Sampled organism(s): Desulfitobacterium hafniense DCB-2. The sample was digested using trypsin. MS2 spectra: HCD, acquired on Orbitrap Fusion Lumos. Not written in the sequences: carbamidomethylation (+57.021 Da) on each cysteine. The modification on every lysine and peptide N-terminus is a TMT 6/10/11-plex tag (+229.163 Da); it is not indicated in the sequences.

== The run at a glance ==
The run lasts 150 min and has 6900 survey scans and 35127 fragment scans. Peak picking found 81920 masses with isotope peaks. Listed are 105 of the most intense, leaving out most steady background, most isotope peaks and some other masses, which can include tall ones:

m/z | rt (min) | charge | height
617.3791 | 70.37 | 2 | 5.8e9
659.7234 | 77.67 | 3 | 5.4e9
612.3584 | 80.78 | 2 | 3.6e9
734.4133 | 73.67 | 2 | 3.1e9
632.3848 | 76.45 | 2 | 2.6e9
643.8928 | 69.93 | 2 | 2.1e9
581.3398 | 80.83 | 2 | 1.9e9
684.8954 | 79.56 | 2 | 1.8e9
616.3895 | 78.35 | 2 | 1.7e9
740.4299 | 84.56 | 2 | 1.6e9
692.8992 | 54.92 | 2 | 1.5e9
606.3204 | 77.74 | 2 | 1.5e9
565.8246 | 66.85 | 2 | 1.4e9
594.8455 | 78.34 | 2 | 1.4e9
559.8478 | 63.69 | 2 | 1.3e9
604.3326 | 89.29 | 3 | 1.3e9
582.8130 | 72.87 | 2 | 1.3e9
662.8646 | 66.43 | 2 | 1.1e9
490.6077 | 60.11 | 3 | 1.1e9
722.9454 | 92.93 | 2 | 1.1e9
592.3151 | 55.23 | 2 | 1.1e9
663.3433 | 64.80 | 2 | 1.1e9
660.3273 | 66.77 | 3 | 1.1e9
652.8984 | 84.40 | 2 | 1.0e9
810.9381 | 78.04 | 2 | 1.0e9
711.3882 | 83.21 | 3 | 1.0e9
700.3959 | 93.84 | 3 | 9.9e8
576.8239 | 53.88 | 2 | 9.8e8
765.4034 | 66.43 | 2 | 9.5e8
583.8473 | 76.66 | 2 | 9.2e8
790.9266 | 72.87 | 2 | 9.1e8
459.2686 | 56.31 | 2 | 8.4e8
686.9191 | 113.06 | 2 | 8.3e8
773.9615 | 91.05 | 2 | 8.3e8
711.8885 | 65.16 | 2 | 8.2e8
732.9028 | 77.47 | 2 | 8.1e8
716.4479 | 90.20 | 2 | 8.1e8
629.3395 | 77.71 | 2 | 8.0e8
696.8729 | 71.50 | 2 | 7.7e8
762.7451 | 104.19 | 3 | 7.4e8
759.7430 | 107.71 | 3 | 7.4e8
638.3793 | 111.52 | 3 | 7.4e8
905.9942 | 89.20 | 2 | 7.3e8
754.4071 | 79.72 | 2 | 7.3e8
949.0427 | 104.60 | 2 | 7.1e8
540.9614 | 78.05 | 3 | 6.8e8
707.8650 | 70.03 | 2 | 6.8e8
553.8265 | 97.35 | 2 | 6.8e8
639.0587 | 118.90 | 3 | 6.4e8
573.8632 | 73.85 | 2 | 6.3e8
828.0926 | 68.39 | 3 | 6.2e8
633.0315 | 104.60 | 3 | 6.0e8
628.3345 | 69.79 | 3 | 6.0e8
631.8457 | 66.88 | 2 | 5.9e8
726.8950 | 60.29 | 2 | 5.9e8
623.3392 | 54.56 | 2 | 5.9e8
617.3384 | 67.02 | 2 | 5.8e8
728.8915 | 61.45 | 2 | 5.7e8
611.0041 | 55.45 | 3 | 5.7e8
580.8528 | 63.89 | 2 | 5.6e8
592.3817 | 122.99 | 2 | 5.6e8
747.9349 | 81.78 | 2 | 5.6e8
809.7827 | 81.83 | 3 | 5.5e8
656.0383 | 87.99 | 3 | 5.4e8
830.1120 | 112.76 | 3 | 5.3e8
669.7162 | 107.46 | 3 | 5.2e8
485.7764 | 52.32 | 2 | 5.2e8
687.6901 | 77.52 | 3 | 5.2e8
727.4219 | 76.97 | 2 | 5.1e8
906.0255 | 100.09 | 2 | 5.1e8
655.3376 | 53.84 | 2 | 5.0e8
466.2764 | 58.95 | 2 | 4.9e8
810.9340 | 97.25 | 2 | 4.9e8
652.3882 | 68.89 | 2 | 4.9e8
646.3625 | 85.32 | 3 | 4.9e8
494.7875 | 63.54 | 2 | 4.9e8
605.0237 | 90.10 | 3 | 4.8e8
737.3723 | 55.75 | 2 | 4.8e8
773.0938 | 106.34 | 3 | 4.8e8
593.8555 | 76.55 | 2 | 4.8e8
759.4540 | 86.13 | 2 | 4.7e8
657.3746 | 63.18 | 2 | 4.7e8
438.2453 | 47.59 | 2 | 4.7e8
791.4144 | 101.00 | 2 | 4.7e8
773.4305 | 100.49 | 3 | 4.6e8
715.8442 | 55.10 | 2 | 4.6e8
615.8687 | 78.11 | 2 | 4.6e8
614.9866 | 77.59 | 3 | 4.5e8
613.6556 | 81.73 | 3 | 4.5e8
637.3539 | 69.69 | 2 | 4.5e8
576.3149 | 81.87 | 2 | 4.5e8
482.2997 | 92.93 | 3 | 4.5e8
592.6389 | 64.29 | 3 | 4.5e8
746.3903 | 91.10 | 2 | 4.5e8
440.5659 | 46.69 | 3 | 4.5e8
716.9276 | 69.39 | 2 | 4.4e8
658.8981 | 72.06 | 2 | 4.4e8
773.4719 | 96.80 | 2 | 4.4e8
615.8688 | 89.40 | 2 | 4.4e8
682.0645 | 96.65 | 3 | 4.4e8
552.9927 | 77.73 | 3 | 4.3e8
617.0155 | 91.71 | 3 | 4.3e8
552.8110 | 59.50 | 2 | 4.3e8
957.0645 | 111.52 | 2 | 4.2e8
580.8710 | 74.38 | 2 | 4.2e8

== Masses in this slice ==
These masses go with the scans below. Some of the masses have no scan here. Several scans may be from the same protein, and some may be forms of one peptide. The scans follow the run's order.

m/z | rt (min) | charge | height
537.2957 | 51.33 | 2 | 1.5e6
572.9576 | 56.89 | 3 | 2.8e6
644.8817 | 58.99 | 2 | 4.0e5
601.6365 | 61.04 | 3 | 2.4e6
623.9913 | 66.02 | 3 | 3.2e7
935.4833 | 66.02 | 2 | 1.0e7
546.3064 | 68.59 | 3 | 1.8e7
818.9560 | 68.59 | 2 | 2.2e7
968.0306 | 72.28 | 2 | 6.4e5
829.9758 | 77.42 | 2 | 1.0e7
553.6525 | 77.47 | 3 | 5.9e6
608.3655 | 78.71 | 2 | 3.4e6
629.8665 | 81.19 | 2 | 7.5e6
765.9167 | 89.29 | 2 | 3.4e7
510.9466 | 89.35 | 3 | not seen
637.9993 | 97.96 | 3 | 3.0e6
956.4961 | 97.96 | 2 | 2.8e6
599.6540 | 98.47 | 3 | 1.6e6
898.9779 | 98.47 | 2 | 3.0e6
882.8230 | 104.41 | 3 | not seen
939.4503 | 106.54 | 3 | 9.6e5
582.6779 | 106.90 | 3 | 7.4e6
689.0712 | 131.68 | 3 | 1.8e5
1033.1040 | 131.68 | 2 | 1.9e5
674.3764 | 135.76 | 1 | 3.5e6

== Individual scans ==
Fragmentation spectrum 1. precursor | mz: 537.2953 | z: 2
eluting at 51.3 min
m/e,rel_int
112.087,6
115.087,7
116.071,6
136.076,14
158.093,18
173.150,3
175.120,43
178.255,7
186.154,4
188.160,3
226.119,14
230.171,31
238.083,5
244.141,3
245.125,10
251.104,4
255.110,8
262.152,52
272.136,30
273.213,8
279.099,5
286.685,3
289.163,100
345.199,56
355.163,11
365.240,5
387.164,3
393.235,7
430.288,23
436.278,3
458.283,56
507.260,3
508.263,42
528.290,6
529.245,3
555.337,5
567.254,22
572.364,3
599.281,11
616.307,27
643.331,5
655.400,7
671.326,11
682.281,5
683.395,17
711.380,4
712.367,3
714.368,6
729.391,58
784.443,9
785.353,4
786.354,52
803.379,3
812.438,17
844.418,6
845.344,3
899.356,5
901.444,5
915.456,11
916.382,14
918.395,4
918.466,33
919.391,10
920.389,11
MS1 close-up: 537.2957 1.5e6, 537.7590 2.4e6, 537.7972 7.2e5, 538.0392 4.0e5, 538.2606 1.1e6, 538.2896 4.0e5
Interpreted peaks: 175.12: y1, 262.15: y2, 616.31: y5, 729.39: y6, 345.20: b1, 458.28: b2, 555.34: b3, 683.40: b4, 812.44: b5, 158.09: y1-NH3, 244.14: y2-H2O, 245.13: y2-NH3, 599.28: y5-NH3, 711.38: y6-H2O, 712.37: y6-NH3, 430.29: a2, 655.40: a4, 784.44: a5, 528.29: p-H2O²⁺, 226.12: internal-PQ, 355.16: internal-PQE, 112.09: imm(R-NH3), 230.17: intact tag
Candidate: DIPQESR (confidence 99%)

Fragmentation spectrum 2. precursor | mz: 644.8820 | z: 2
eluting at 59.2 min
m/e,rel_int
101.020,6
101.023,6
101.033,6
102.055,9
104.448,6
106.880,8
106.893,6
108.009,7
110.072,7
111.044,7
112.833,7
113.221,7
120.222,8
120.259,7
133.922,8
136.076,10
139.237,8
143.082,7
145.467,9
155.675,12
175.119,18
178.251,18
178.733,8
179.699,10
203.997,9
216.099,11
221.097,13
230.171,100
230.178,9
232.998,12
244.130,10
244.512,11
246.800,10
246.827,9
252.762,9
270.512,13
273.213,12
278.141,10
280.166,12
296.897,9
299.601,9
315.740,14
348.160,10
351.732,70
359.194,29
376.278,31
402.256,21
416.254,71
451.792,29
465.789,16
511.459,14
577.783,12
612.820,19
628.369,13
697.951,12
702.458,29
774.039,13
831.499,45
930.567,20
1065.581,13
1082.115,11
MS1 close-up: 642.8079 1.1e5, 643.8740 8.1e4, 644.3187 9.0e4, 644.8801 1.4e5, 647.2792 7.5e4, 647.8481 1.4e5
Interpreted peaks: none made
Candidate: no confident match

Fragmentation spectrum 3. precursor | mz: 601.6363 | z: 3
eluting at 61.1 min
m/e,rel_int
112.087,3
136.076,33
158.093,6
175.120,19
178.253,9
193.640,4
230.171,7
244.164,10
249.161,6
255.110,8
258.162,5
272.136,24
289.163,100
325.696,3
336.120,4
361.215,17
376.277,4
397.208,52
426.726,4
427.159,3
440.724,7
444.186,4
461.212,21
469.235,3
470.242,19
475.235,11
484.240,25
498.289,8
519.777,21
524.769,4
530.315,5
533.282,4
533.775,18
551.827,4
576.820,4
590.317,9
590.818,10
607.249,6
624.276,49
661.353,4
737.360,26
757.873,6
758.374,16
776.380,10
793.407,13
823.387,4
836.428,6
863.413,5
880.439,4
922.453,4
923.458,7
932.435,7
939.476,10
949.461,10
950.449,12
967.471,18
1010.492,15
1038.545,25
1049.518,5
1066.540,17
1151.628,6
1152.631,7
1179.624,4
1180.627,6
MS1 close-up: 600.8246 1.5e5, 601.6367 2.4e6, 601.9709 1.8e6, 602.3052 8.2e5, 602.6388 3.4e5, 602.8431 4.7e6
Interpreted peaks: 175.12: y1, 289.16: y2, 461.21: y4, 624.28: y5, 737.36: y6, 836.43: y7, 923.46: y8, 1010.49: y9, 193.64: b1²⁺, 258.16: b2²⁺, 793.41: b4, 397.21: b4²⁺, 880.44: b5, 440.72: b5²⁺, 967.47: b6, 484.24: b6²⁺, 1066.54: b7, 533.78: b7²⁺, 1179.62: b8, 590.32: b8²⁺, 757.87: b11²⁺, 158.09: y1-NH3, 272.14: y2-NH3, 444.19: y4-NH3, 607.25: y5-NH3, 498.29: b2-NH3, 661.35: b3-NH3, 776.38: b4-NH3, 863.41: b5-NH3, 949.46: b6-H2O, 950.45: b6-NH3, 475.24: b6-H2O²⁺, 1049.52: b7-NH3, 524.77: b7-H2O²⁺, 939.48: a6, 1038.55: a7, 1151.63: a8, 336.12: internal-YGD, 112.09: imm(R-NH3), 136.08: imm(Y), 230.17: intact tag, 590.82: b8²⁺ 13C, 1152.63: a8 13C, 1180.63: b8 13C
Candidate: REYDSSVIYGDNR (confidence 99%)

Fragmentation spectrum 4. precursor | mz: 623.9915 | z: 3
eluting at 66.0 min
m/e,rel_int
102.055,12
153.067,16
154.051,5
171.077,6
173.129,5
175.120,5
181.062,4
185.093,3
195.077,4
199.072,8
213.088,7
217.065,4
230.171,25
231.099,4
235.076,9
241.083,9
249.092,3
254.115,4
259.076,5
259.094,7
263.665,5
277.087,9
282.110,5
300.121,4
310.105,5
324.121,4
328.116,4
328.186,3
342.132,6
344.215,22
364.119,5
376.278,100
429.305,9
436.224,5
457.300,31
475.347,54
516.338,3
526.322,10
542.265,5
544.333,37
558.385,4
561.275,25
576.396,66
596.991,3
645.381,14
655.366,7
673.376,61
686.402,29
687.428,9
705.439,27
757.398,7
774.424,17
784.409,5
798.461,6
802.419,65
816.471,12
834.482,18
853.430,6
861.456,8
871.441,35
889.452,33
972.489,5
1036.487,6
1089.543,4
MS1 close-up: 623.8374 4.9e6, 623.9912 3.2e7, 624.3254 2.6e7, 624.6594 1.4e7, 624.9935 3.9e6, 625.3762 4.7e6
Interpreted peaks: 376.28: y1, 475.35: y2, 576.40: y3, 705.44: y4, 834.48: y5, 344.22: b1, 457.30: b2, 544.33: b3, 673.38: b4, 802.42: b5, 889.45: b6, 1036.49: b7, 558.39: y3-H2O, 687.43: y4-H2O, 816.47: y5-H2O, 526.32: b3-H2O, 655.37: b4-H2O, 784.41: b5-H2O, 871.44: b6-H2O, 972.49: b7-CH4SO, 429.31: a2, 516.34: a3, 645.38: a4, 774.42: a5, 861.46: a6, 213.09: internal-ET-H2O, 217.07: internal-SM[+15.9949]-H2O, 231.10: internal-ET, 235.08: internal-SM[+15.9949], 241.08: internal-EE-H2O, 249.09: internal-M[+15.9949]E-CO, 259.08: internal-M[+15.9949]E-H2O, 259.09: internal-EE, 277.09: internal-M[+15.9949]E, 364.12: internal-ESM[+15.9949], 102.06: imm(E), 230.17: intact tag
Candidate: NLSEESM[+15.9949]EETVK (confidence 99%)

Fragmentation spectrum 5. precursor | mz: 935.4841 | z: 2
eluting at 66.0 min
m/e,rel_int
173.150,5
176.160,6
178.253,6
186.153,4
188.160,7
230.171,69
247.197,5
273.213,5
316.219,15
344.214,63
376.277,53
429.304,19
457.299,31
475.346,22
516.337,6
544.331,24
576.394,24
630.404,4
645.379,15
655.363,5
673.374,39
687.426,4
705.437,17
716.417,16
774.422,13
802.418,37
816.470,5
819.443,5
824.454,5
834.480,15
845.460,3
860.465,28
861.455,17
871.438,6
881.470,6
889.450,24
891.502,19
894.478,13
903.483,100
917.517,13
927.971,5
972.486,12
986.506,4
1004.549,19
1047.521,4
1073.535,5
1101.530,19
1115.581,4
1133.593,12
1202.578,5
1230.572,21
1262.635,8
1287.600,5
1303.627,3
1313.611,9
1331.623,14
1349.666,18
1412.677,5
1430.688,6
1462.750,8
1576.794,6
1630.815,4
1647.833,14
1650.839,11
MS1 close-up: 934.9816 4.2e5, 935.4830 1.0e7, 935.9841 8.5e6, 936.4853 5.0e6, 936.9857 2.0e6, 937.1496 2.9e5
The same neutral mass as scan 4, in a different charge state and at about the same time. Shared peaks include that scan's b4, b5, b6, y1, y2, y3, y4 and y5.
Interpreted peaks: 376.28: y1, 475.35: y2, 576.39: y3, 705.44: y4, 834.48: y5, 344.21: b1, 457.30: b2, 544.33: b3, 673.37: b4, 802.42: b5, 889.45: b6, 687.43: y4-H2O, 816.47: y5-H2O, 917.52: y6-CH4SO, 1004.55: y7-CH4SO, 1133.59: y8-CH4SO, 1262.64: y9-CH4SO, 1349.67: y10-CH4SO, 1462.75: y11-CH4SO, 655.36: b4-H2O, 871.44: b6-H2O, 972.49: b7-CH4SO, 1101.53: b8-CH4SO, 1230.57: b9-CH4SO, 1331.62: b10-CH4SO, 1430.69: b11-CH4SO, 316.22: a1, 429.30: a2, 516.34: a3, 645.38: a4, 774.42: a5, 861.46: a6, 903.48: p-CH4SO²⁺, 230.17: intact tag
Candidate: NLSEESM[+15.9949]EETVK (confidence 99%)

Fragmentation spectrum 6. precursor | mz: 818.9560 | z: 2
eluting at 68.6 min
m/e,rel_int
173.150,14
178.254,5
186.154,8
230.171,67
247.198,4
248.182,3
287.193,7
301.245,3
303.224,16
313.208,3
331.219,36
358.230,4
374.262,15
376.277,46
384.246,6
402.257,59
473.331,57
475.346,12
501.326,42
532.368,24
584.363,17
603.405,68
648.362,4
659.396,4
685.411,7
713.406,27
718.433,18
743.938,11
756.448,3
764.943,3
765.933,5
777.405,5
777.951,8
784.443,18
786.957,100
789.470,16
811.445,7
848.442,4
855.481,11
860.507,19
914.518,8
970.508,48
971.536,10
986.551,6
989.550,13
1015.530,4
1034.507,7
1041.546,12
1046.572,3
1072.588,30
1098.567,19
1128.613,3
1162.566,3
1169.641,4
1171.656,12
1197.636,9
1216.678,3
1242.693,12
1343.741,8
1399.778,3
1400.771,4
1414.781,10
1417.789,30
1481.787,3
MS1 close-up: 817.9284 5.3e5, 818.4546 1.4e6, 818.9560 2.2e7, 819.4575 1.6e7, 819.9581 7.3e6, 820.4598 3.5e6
Interpreted peaks: 376.28: y1, 475.35: y2, 532.37: y3, 603.41: y4, 718.43: y5, 789.47: y6, 860.51: y7, 989.55: y8, 331.22: b1, 402.26: b2, 501.33: b3, 648.36: b4, 777.41: b5, 848.44: b6, 1034.51: b8, 1162.57: b10, 971.54: y8-H2O, 1072.59: y9-CH4SO, 1171.66: y10-CH4SO, 1242.69: y11-CH4SO, 384.25: b2-H2O, 584.36: b4-CH4SO, 713.41: b5-CH4SO, 784.44: b6-CH4SO, 855.48: b7-CH4SO, 970.51: b8-CH4SO, 1041.55: b9-CH4SO, 1098.57: b10-CH4SO, 1197.64: b11-CH4SO, 303.22: a1, 374.26: a2, 473.33: a3, 786.96: p-CH4SO²⁺, 230.17: intact tag
Candidate: TAVM[+15.9949]EAADAGVK (confidence 99%)

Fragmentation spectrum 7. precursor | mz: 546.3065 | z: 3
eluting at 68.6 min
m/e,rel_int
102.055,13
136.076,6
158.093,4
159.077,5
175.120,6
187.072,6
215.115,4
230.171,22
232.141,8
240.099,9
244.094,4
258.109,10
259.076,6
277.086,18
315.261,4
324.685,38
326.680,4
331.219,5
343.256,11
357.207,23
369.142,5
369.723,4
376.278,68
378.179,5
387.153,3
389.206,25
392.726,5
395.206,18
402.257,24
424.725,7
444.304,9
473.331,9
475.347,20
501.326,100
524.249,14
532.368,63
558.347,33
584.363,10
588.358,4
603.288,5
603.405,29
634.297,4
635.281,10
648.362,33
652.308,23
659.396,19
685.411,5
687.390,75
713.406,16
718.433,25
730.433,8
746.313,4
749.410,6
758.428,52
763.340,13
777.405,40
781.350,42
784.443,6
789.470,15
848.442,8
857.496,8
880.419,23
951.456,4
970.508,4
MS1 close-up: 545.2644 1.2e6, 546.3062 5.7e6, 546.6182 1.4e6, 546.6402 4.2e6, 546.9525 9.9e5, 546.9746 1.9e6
The same neutral mass as scan 6, at another charge and at about the same time. Shared peaks include that scan's b5, b6, y1, y2, y3, y4, y5 and y6.
Interpreted peaks: 376.28: y1, 475.35: y2, 532.37: y3, 603.41: y4, 718.43: y5, 789.47: y6, 331.22: b1, 402.26: b2, 501.33: b3, 648.36: b4, 777.41: b5, 848.44: b6, 584.36: b4-CH4SO, 713.41: b5-CH4SO, 784.44: b6-CH4SO, 970.51: b8-CH4SO, 473.33: a3, 749.41: a5, 244.09: internal-DAG, 258.11: internal-AAD, 387.15: internal-EAAD, 102.06: imm(E), 230.17: intact tag
Candidate: TAVM[+15.9949]EAADAGVK (confidence 99%)

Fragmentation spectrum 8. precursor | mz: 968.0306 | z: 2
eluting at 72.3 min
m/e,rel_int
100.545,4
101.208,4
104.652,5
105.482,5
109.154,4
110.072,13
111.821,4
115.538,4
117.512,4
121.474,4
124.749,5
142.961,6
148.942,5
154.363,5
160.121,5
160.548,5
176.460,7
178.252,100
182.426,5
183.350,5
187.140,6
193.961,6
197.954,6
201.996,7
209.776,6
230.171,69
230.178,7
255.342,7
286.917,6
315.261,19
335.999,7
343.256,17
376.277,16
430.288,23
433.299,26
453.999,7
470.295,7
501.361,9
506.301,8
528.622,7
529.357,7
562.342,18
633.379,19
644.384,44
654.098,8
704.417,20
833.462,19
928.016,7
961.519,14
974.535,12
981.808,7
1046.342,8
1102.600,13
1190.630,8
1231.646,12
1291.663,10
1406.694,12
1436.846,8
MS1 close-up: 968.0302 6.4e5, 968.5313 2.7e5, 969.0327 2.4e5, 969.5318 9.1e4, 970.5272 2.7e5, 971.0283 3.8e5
Interpreted peaks: 376.28: y1, 433.30: y2, 562.34: y3, 633.38: y4, 704.42: y5, 833.46: y6, 961.52: y7, 1190.63: y9, 1291.66: y10, 1406.69: y11, 343.26: b1, 430.29: b2, 529.36: b3, 644.38: b4, 974.54: b7, 1102.60: b8, 1231.65: b9, 315.26: a1, 501.36: a3, 230.17: intact tag
Candidate: LSVDTTQQEAAEGK (confidence 99%)

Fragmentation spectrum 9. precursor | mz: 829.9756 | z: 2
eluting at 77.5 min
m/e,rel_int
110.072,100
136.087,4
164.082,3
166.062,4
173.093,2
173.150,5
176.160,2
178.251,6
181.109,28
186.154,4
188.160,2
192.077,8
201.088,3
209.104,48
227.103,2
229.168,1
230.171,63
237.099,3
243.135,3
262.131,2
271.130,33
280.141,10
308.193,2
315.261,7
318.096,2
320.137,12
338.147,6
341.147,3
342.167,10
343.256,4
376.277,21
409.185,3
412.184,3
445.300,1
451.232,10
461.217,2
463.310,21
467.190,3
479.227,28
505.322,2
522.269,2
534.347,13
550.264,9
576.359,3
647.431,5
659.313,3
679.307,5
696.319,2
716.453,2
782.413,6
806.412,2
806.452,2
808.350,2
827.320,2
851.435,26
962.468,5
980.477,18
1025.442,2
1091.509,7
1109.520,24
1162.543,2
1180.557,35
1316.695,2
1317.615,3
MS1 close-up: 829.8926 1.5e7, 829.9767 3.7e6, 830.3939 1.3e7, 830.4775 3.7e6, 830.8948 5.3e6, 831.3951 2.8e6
Interpreted peaks: 376.28: y1, 505.32: y2, 576.36: y3, 806.45: y5, 1316.70: y10, 343.26: b1, 315.26: a1, 230.17: intact tag
Candidate: IPENAVTEAEK (confidence 90%)

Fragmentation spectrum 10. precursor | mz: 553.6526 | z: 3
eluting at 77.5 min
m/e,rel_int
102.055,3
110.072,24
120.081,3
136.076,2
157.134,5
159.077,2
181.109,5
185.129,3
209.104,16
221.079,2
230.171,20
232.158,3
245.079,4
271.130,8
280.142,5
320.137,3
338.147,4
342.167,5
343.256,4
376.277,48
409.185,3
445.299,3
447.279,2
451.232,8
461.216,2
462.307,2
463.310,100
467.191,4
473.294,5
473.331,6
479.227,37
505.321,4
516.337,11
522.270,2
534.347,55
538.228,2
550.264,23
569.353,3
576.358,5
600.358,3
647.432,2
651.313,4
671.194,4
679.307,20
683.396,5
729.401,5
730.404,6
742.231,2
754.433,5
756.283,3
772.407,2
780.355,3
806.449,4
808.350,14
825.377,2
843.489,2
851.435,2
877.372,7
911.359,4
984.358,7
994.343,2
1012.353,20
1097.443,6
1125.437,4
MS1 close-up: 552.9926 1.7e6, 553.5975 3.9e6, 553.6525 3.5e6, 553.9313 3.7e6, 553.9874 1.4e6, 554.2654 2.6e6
Same neutral mass as scan 9, in a different charge state and at about the same time. Recurring here: that scan's b1, y1, y2, y3 and y5.
Interpreted peaks: 376.28: y1, 505.32: y2, 576.36: y3, 806.45: y5, 343.26: b1, 569.35: b3, 683.40: b4, 754.43: b5, 102.06: imm(E), 230.17: intact tag
Candidate: IPENAVTEAEK (confidence 90%)

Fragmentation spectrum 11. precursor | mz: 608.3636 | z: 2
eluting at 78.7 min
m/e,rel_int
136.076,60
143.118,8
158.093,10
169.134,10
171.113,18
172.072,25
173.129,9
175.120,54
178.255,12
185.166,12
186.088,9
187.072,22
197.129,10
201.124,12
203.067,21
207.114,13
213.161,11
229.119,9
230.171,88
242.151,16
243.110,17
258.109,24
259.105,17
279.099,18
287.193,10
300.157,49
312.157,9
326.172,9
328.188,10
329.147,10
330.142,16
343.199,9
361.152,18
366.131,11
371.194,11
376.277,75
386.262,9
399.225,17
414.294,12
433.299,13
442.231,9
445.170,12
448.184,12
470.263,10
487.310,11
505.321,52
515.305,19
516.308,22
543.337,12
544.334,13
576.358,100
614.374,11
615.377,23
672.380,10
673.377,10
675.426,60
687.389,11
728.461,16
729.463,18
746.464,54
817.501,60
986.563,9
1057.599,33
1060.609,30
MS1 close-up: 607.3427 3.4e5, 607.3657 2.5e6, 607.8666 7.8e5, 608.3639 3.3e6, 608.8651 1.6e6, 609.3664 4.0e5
Interpreted peaks: none made
Candidate: unassigned

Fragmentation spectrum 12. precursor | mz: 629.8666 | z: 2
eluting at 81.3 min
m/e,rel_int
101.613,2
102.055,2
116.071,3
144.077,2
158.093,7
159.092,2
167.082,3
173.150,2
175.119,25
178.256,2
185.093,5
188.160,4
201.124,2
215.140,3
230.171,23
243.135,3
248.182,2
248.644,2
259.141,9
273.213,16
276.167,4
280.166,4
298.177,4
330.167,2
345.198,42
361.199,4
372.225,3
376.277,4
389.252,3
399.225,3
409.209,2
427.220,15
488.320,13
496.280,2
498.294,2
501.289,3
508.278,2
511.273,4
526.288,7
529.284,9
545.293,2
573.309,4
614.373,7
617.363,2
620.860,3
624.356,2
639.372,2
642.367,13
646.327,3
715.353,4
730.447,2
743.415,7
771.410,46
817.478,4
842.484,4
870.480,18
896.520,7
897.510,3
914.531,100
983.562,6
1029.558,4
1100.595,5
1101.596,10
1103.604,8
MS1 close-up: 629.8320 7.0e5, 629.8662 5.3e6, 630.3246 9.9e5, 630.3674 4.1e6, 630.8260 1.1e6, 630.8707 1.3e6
Interpreted peaks: 175.12: y1, 276.17: y2, 389.25: y3, 488.32: y4, 617.36: y5, 730.45: y6, 817.48: y7, 914.53: y8, 345.20: b1, 529.28: b3, 642.37: b4, 771.41: b5, 870.48: b6, 983.56: b7, 158.09: y1-NH3, 259.14: y2-NH3, 372.23: y3-NH3, 896.52: y8-H2O, 897.51: y8-NH3, 511.27: b3-H2O, 624.36: b4-H2O, 501.29: a3, 614.37: a4, 743.42: a5, 842.48: a6, 620.86: p-H2O²⁺, 167.08: internal-PS-H2O, 185.09: internal-PS, 201.12: internal-SL, 215.14: internal-LT, 243.14: internal-LE, 280.17: internal-PSL-H2O, 298.18: internal-PSL, 330.17: internal-SLE, 427.22: internal-PSLE, 526.29: internal-PSLEV, 639.37: internal-PSLEVL, 102.06: imm(E), 230.17: intact tag
Candidate: DPSLEVLTR (confidence 99%)

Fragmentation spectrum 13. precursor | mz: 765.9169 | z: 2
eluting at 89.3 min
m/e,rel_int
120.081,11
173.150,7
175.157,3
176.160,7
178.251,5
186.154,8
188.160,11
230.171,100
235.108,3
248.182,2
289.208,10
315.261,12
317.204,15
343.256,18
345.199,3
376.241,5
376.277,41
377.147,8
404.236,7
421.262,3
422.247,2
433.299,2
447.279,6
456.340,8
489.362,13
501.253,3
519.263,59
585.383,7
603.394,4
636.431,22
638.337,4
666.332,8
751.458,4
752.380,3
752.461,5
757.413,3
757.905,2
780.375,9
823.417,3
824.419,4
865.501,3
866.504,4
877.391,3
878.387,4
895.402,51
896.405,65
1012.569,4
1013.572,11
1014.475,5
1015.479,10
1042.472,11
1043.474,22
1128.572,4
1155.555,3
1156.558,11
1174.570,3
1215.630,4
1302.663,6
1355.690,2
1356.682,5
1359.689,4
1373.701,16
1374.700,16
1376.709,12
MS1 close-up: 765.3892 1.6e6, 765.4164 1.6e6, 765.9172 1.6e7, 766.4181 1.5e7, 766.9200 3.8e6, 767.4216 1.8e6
Interpreted peaks: 376.28: y1, 489.36: y2, 636.43: y3, 751.46: y4, 865.50: y5, 1012.57: y6, 317.20: b1, 404.24: b2, 519.26: b3, 666.33: b4, 780.38: b5, 895.40: b6, 1042.47: b7, 1155.56: b8, 501.25: b3-H2O, 877.39: b6-H2O, 289.21: a1, 376.24: a2, 638.34: a4, 752.38: a5, 1014.48: a7, 377.15: internal-DFN, 120.08: imm(F), 230.17: intact tag
Candidate: SSDFNDFIK (confidence 99%)

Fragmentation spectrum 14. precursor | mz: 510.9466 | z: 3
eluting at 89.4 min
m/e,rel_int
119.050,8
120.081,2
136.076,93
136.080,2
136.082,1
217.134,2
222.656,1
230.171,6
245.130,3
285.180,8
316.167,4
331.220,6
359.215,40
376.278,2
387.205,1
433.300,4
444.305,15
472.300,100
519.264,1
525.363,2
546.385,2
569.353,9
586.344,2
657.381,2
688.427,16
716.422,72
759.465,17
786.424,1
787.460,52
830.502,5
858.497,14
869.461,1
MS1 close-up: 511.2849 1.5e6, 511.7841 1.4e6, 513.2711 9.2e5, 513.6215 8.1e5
Interpreted peaks: 376.28: y1, 519.26: b3, 120.08: imm(F), 230.17: intact tag
Candidate: SSDFNDFIK (confidence 90%)
Another precursor seems to contribute: DLAGAETVLGK/3 at m/z 511.31, with 433.30: y2, 546.39: y3, 586.34: b4, 657.38: b5, 786.42: b6

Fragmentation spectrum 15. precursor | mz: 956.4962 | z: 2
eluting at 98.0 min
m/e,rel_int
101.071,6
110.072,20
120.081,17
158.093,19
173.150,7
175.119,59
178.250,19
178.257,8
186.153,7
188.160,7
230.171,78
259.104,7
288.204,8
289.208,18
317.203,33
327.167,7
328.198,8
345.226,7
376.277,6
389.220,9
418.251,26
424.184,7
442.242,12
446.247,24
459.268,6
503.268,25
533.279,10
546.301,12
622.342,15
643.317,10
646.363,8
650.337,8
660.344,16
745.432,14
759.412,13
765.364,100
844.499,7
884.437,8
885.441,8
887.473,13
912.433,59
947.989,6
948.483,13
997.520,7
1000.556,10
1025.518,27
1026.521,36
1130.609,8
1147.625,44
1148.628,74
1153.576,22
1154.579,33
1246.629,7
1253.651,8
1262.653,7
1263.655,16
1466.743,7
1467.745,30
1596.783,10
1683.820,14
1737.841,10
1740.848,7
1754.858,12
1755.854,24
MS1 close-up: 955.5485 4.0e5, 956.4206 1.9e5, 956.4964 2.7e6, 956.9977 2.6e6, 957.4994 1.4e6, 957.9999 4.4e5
Interpreted peaks: 175.12: y1, 288.20: y2, 345.23: y3, 459.27: y4, 546.30: y5, 660.34: y6, 759.41: y7, 887.47: y8, 1000.56: y9, 1147.63: y10, 1262.65: y11, 1466.74: y13, 317.20: b1, 446.25: b2, 503.27: b3, 650.34: b4, 765.36: b5, 912.43: b6, 1025.52: b7, 1153.58: b8, 158.09: y1-NH3, 328.20: y3-NH3, 442.24: y4-NH3, 643.32: y6-NH3, 1130.61: y10-NH3, 289.21: a1, 418.25: a2, 622.34: a4, 884.44: a6, 997.52: a7, 947.99: p-NH3²⁺, 259.10: internal-SNG, 389.22: internal-FIQ, 101.07: imm(Q), 120.08: imm(F), 230.17: intact tag, 885.44: a6 13C, 948.48: p-NH3²⁺ 13C
Candidate: SEGFDFIQVNSNGLR (confidence 99%)

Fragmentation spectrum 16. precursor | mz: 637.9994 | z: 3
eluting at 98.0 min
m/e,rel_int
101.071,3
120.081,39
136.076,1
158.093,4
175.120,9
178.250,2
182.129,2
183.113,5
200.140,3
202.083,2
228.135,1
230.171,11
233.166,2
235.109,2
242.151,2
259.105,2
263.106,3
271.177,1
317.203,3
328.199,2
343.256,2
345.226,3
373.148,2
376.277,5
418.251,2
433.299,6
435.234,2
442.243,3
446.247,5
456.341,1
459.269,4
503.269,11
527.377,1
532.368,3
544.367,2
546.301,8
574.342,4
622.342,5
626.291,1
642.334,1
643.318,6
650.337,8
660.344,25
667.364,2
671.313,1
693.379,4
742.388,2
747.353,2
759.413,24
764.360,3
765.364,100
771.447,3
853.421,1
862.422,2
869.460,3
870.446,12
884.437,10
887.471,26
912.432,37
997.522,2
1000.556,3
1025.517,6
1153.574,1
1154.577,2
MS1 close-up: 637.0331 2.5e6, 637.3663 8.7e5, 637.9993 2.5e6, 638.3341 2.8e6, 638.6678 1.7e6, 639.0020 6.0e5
The same neutral mass as scan 15, in a different charge state and at about the same time. Shared peaks include that scan's y1, y3, y4, y5, y6, y7, y8 and y9.
Interpreted peaks: 175.12: y1, 345.23: y3, 459.27: y4, 546.30: y5, 660.34: y6, 759.41: y7, 887.47: y8, 1000.56: y9, 317.20: b1, 446.25: b2, 503.27: b3, 650.34: b4, 765.36: b5, 912.43: b6, 1025.52: b7, 1153.57: b8, 158.09: y1-NH3, 271.18: y2-NH3, 328.20: y3-NH3, 442.24: y4-NH3, 642.33: y6-H2O, 643.32: y6-NH3, 742.39: y7-NH3, 869.46: y8-H2O, 870.45: y8-NH3, 435.23: y8-H2O²⁺, 747.35: b5-H2O, 418.25: a2, 622.34: a4, 884.44: a6, 997.52: a7, 200.14: internal-QV-CO, 202.08: internal-NS, 228.14: internal-QV, 235.11: internal-FD-CO, 242.15: internal-IQ, 259.11: internal-SNG, 263.11: internal-FD, 373.15: internal-NSNG, 101.07: imm(Q), 120.08: imm(F), 230.17: intact tag
Candidate: SEGFDFIQVNSNGLR (confidence 99%)

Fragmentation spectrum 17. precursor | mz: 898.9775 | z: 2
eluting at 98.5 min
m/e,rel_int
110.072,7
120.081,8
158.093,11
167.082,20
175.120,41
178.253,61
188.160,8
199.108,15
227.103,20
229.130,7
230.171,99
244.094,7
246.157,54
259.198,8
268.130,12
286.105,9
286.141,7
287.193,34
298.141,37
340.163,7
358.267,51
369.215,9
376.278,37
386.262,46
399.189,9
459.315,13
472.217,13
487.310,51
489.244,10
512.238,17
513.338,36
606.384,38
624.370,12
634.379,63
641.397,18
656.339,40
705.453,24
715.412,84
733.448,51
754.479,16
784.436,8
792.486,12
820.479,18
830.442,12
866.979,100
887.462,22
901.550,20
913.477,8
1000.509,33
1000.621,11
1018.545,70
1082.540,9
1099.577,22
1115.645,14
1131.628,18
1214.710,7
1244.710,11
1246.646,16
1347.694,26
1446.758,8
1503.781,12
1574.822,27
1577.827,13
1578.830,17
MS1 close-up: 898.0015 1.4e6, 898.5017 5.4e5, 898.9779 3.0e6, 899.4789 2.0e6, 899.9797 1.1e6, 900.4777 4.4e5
Interpreted peaks: 175.12: y1, 246.16: y2, 489.24: y4, 715.41: y6, 830.44: y7, 287.19: b1, 386.26: b2, 487.31: b3, 634.38: b4, 733.45: b5, 820.48: b6, 1082.54: b8, 158.09: y1-NH3, 229.13: y2-NH3, 472.22: y4-NH3, 913.48: y8-CH4SO, 1000.51: y9-CH4SO, 1099.58: y10-CH4SO, 1246.65: y11-CH4SO, 1347.69: y12-CH4SO, 1446.76: y13-CH4SO, 1018.55: b8-CH4SO, 1131.63: b9-CH4SO, 1244.71: b10-CH4SO, 259.20: a1, 358.27: a2, 459.32: a3, 606.38: a4, 705.45: a5, 792.49: a6, 866.98: p-CH4SO²⁺, 120.08: imm(F), 230.17: intact tag
Candidate: GVTFVSM[+15.9949]DLLNEAR (confidence 99%)

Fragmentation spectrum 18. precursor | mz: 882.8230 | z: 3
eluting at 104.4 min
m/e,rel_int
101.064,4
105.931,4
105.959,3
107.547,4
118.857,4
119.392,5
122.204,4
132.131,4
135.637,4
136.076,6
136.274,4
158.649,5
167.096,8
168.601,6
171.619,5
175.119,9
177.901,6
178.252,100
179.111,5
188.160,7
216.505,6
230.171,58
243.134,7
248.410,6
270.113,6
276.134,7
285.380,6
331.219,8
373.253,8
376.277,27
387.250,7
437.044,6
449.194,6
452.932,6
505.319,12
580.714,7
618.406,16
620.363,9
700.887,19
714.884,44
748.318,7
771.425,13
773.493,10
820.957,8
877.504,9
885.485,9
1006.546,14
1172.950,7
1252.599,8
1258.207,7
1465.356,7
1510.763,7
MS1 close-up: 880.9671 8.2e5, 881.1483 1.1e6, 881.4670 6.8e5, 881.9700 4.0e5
Interpreted peaks: 376.28: y1, 505.32: y2, 618.41: y3, 877.50: y5, 1006.55: y6, 773.49: b3, 387.25: b3²⁺, 714.88: b9²⁺, 771.43: b10²⁺, 820.96: b11²⁺, 885.49: b12²⁺, 331.22: a1, 230.17: intact tag
Candidate: EGKPWEGGELVECVLEK (confidence 99%)

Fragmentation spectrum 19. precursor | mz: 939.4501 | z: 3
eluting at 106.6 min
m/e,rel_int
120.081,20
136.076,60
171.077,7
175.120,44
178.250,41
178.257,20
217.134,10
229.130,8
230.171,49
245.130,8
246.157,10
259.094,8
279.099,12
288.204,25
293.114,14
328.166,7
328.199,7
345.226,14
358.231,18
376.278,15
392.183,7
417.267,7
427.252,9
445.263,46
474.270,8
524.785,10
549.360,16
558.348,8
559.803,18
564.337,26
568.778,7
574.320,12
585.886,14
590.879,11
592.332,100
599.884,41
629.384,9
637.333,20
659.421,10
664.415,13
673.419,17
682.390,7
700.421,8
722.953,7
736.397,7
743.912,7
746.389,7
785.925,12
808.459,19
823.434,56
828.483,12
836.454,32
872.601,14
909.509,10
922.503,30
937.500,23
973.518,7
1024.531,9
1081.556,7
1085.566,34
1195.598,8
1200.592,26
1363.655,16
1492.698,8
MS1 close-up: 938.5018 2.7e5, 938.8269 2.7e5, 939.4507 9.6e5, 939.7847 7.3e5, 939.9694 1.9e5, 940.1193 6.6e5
Interpreted peaks: 175.12: y1, 246.16: y2, 345.23: y3, 474.27: y4, 637.33: y5, 736.40: y6, 823.43: y7, 922.50: y8, 1085.57: y9, 1200.59: y10, 1363.66: y11, 1492.70: y12, 358.23: b1, 445.26: b2, 592.33: b3, 836.45: b5, 937.50: b6, 1024.53: b7, 1081.56: b8, 1195.60: b9, 229.13: y2-NH3, 328.20: y3-NH3, 427.25: b2-H2O, 574.32: b3-H2O, 417.27: a2, 564.34: a3, 808.46: a5, 909.51: a6, 217.13: internal-FP-CO, 245.13: internal-FP, 259.09: internal-EE, 279.10: internal-YD, 293.11: internal-EY, 392.18: internal-VYE, 120.08: imm(F), 136.08: imm(Y), 230.17: intact tag
Candidate: QSFPFTSGNEEYDYVSVYEVAR (confidence 99%)

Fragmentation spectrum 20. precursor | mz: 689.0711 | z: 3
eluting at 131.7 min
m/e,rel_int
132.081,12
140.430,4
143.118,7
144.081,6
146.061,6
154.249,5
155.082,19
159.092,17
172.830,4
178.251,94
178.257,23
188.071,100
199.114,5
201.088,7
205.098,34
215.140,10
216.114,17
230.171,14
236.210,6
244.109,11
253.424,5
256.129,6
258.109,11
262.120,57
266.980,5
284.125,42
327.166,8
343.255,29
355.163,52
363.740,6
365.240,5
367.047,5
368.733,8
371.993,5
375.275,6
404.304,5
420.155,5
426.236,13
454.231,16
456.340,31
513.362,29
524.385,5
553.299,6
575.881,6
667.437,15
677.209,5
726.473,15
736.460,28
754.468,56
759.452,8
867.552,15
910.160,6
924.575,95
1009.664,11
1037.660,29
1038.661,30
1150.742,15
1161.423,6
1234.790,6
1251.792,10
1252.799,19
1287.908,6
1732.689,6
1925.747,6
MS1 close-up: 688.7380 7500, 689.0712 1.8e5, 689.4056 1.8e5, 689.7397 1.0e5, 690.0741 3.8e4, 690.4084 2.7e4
Interpreted peaks: 205.10: y1, 262.12: y2, 343.26: b1, 456.34: b2, 513.36: b3, 667.44: b5, 754.47: b6, 867.55: b7, 924.58: b8, 1037.66: b9, 1150.74: b10, 1251.79: b11, 244.11: y2-H2O, 736.46: b6-H2O, 726.47: a6, 1009.66: a9, 256.13: internal-TPG, 258.11: internal-GEA, 284.13: internal-PGE, 355.16: internal-PGEA, 454.23: internal-PGEAV, 553.30: internal-PGEAVV, 159.09: imm(W), 230.17: intact tag, 1038.66: b9 13C
Candidate: LIGPGSIGILTPGEAVVGW (confidence 99%)

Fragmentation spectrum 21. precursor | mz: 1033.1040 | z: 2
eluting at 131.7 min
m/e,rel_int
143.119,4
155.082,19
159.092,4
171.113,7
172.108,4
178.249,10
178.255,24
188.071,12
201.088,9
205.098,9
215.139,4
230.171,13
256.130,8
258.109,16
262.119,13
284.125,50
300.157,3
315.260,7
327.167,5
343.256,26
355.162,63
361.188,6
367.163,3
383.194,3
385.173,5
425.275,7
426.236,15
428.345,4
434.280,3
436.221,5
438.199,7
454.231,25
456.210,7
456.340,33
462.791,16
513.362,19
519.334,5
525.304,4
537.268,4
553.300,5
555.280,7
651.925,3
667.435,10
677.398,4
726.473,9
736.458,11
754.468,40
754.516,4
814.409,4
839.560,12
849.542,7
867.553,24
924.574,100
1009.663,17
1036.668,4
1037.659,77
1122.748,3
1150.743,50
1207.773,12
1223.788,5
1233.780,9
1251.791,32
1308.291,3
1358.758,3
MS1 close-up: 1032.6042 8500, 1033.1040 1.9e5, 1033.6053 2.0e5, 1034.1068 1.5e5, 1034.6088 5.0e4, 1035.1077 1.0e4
The same neutral mass as scan 20, in a different charge state and at about the same time. Shared peaks include scan 20's b6, b7, b8, b9, b10, b11, y1 and y2.
Interpreted peaks: 205.10: y1, 262.12: y2, 361.19: y3, 814.41: y8, 343.26: b1, 456.34: b2, 513.36: b3, 667.44: b5, 754.47: b6, 867.55: b7, 924.57: b8, 1037.66: b9, 1150.74: b10, 1251.79: b11, 736.46: b6-H2O, 849.54: b7-H2O, 1233.78: b11-H2O, 315.26: a1, 428.35: a2, 726.47: a6, 839.56: a7, 1009.66: a9, 1122.75: a10, 1223.79: a11, 143.12: internal-IG-CO, 155.08: internal-GP, 171.11: internal-IG, 201.09: internal-EA, 215.14: internal-LT, 256.13: internal-TPG, 258.11: internal-GEA, 284.13: internal-PGE, 300.16: internal-EAV, 355.16: internal-PGEA, 385.17: internal-TPGE, 425.28: internal-ILTP, 454.23: internal-PGEAV, 525.30: internal-PGSIGI, 553.30: internal-PGEAVV, 159.09: imm(W), 230.17: intact tag
Candidate: LIGPGSIGILTPGEAVVGW (confidence 99%)

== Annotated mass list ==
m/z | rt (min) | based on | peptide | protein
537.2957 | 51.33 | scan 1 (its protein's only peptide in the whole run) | DIPQESR | Metal dependent phosphohydrolase (B8G203) (rests on one peptide)
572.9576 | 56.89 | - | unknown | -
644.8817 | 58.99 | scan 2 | unknown | -
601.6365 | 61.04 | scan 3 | REYDSSVIYGDNR | NAD-dependent epimerase/dehydratase (B8FVR4)
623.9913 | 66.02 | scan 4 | NLSEESM[+15.9949]EETVK | GCN5-related N-acetyltransferase (B8G1H7)
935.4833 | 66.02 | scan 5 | NLSEESM[+15.9949]EETVK | GCN5-related N-acetyltransferase (B8G1H7)
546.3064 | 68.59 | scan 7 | TAVM[+15.9949]EAADAGVK | CoA-binding domain protein (B8G049)
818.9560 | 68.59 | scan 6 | TAVM[+15.9949]EAADAGVK | CoA-binding domain protein (B8G049)
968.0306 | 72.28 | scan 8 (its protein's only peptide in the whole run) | LSVDTTQQEAAEGK | Prepilin-type N-terminal cleavage/methylation domain-containing protein (B8FQ82) (rests on one peptide)
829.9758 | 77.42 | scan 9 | IPENAVTEAEK | Threonylcarbamoyladenosine tRNA methylthiotransferase MtaB (B8FUN0)
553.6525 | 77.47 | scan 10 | IPENAVTEAEK | Threonylcarbamoyladenosine tRNA methylthiotransferase MtaB (B8FUN0)
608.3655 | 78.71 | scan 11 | unknown | -
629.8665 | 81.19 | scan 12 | DPSLEVLTR | Radical SAM domain protein (B8G0A3)
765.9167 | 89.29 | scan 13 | SSDFNDFIK | GCN5-related N-acetyltransferase (B8G1H7)
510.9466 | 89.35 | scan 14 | SSDFNDFIK | GCN5-related N-acetyltransferase (B8G1H7)
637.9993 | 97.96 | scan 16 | SEGFDFIQVNSNGLR | Radical SAM domain protein (B8G0A3)
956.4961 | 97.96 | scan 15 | SEGFDFIQVNSNGLR | Radical SAM domain protein (B8G0A3)
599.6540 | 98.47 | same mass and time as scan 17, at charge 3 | GVTFVSM[+15.9949]DLLNEAR | NAD-dependent epimerase/dehydratase (B8FVR4)
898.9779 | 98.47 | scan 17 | GVTFVSM[+15.9949]DLLNEAR | NAD-dependent epimerase/dehydratase (B8FVR4)
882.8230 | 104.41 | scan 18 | EGKPWEGGELVECVLEK | Threonylcarbamoyladenosine tRNA methylthiotransferase MtaB (B8FUN0)
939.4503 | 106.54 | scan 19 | QSFPFTSGNEEYDYVSVYEVAR | NAD-dependent epimerase/dehydratase (B8FVR4)
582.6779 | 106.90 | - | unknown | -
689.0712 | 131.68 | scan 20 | LIGPGSIGILTPGEAVVGW | CoA-binding domain protein (B8G049)
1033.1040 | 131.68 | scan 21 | LIGPGSIGILTPGEAVVGW | CoA-binding domain protein (B8G049)
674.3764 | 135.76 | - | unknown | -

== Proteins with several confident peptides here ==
- Scans 3, 17 and 19: 3 peptides of NAD-dependent epimerase/dehydratase (Dhaf_4463, B8FVR4). These scans cover residues 44-57, 190-211 and 261-273 of its 285 residues.
- Scans 4, 5, 13 and 14: 2 peptides of GCN5-related N-acetyltransferase (Dhaf_3210, B8G1H7). These scans cover residues 8-19 and 170-178 of its 304 residues.
- Scans 6, 7, 20 and 21: 2 peptides of CoA-binding domain protein (Dhaf_3087, B8G049). These scans cover residues 81-92 and 120-138 of its 298 residues.
- Scans 9, 10 and 18: 2 peptides of Threonylcarbamoyladenosine tRNA methylthiotransferase MtaB (Dhaf_4295, B8FUN0). These scans cover residues 181-191 and 416-432 of its 439 residues.
- Scans 12, 15 and 16: 2 peptides of Radical SAM domain protein (Dhaf_3141, B8G0A3). These scans cover residues 119-127 and 163-177 of its 441 residues.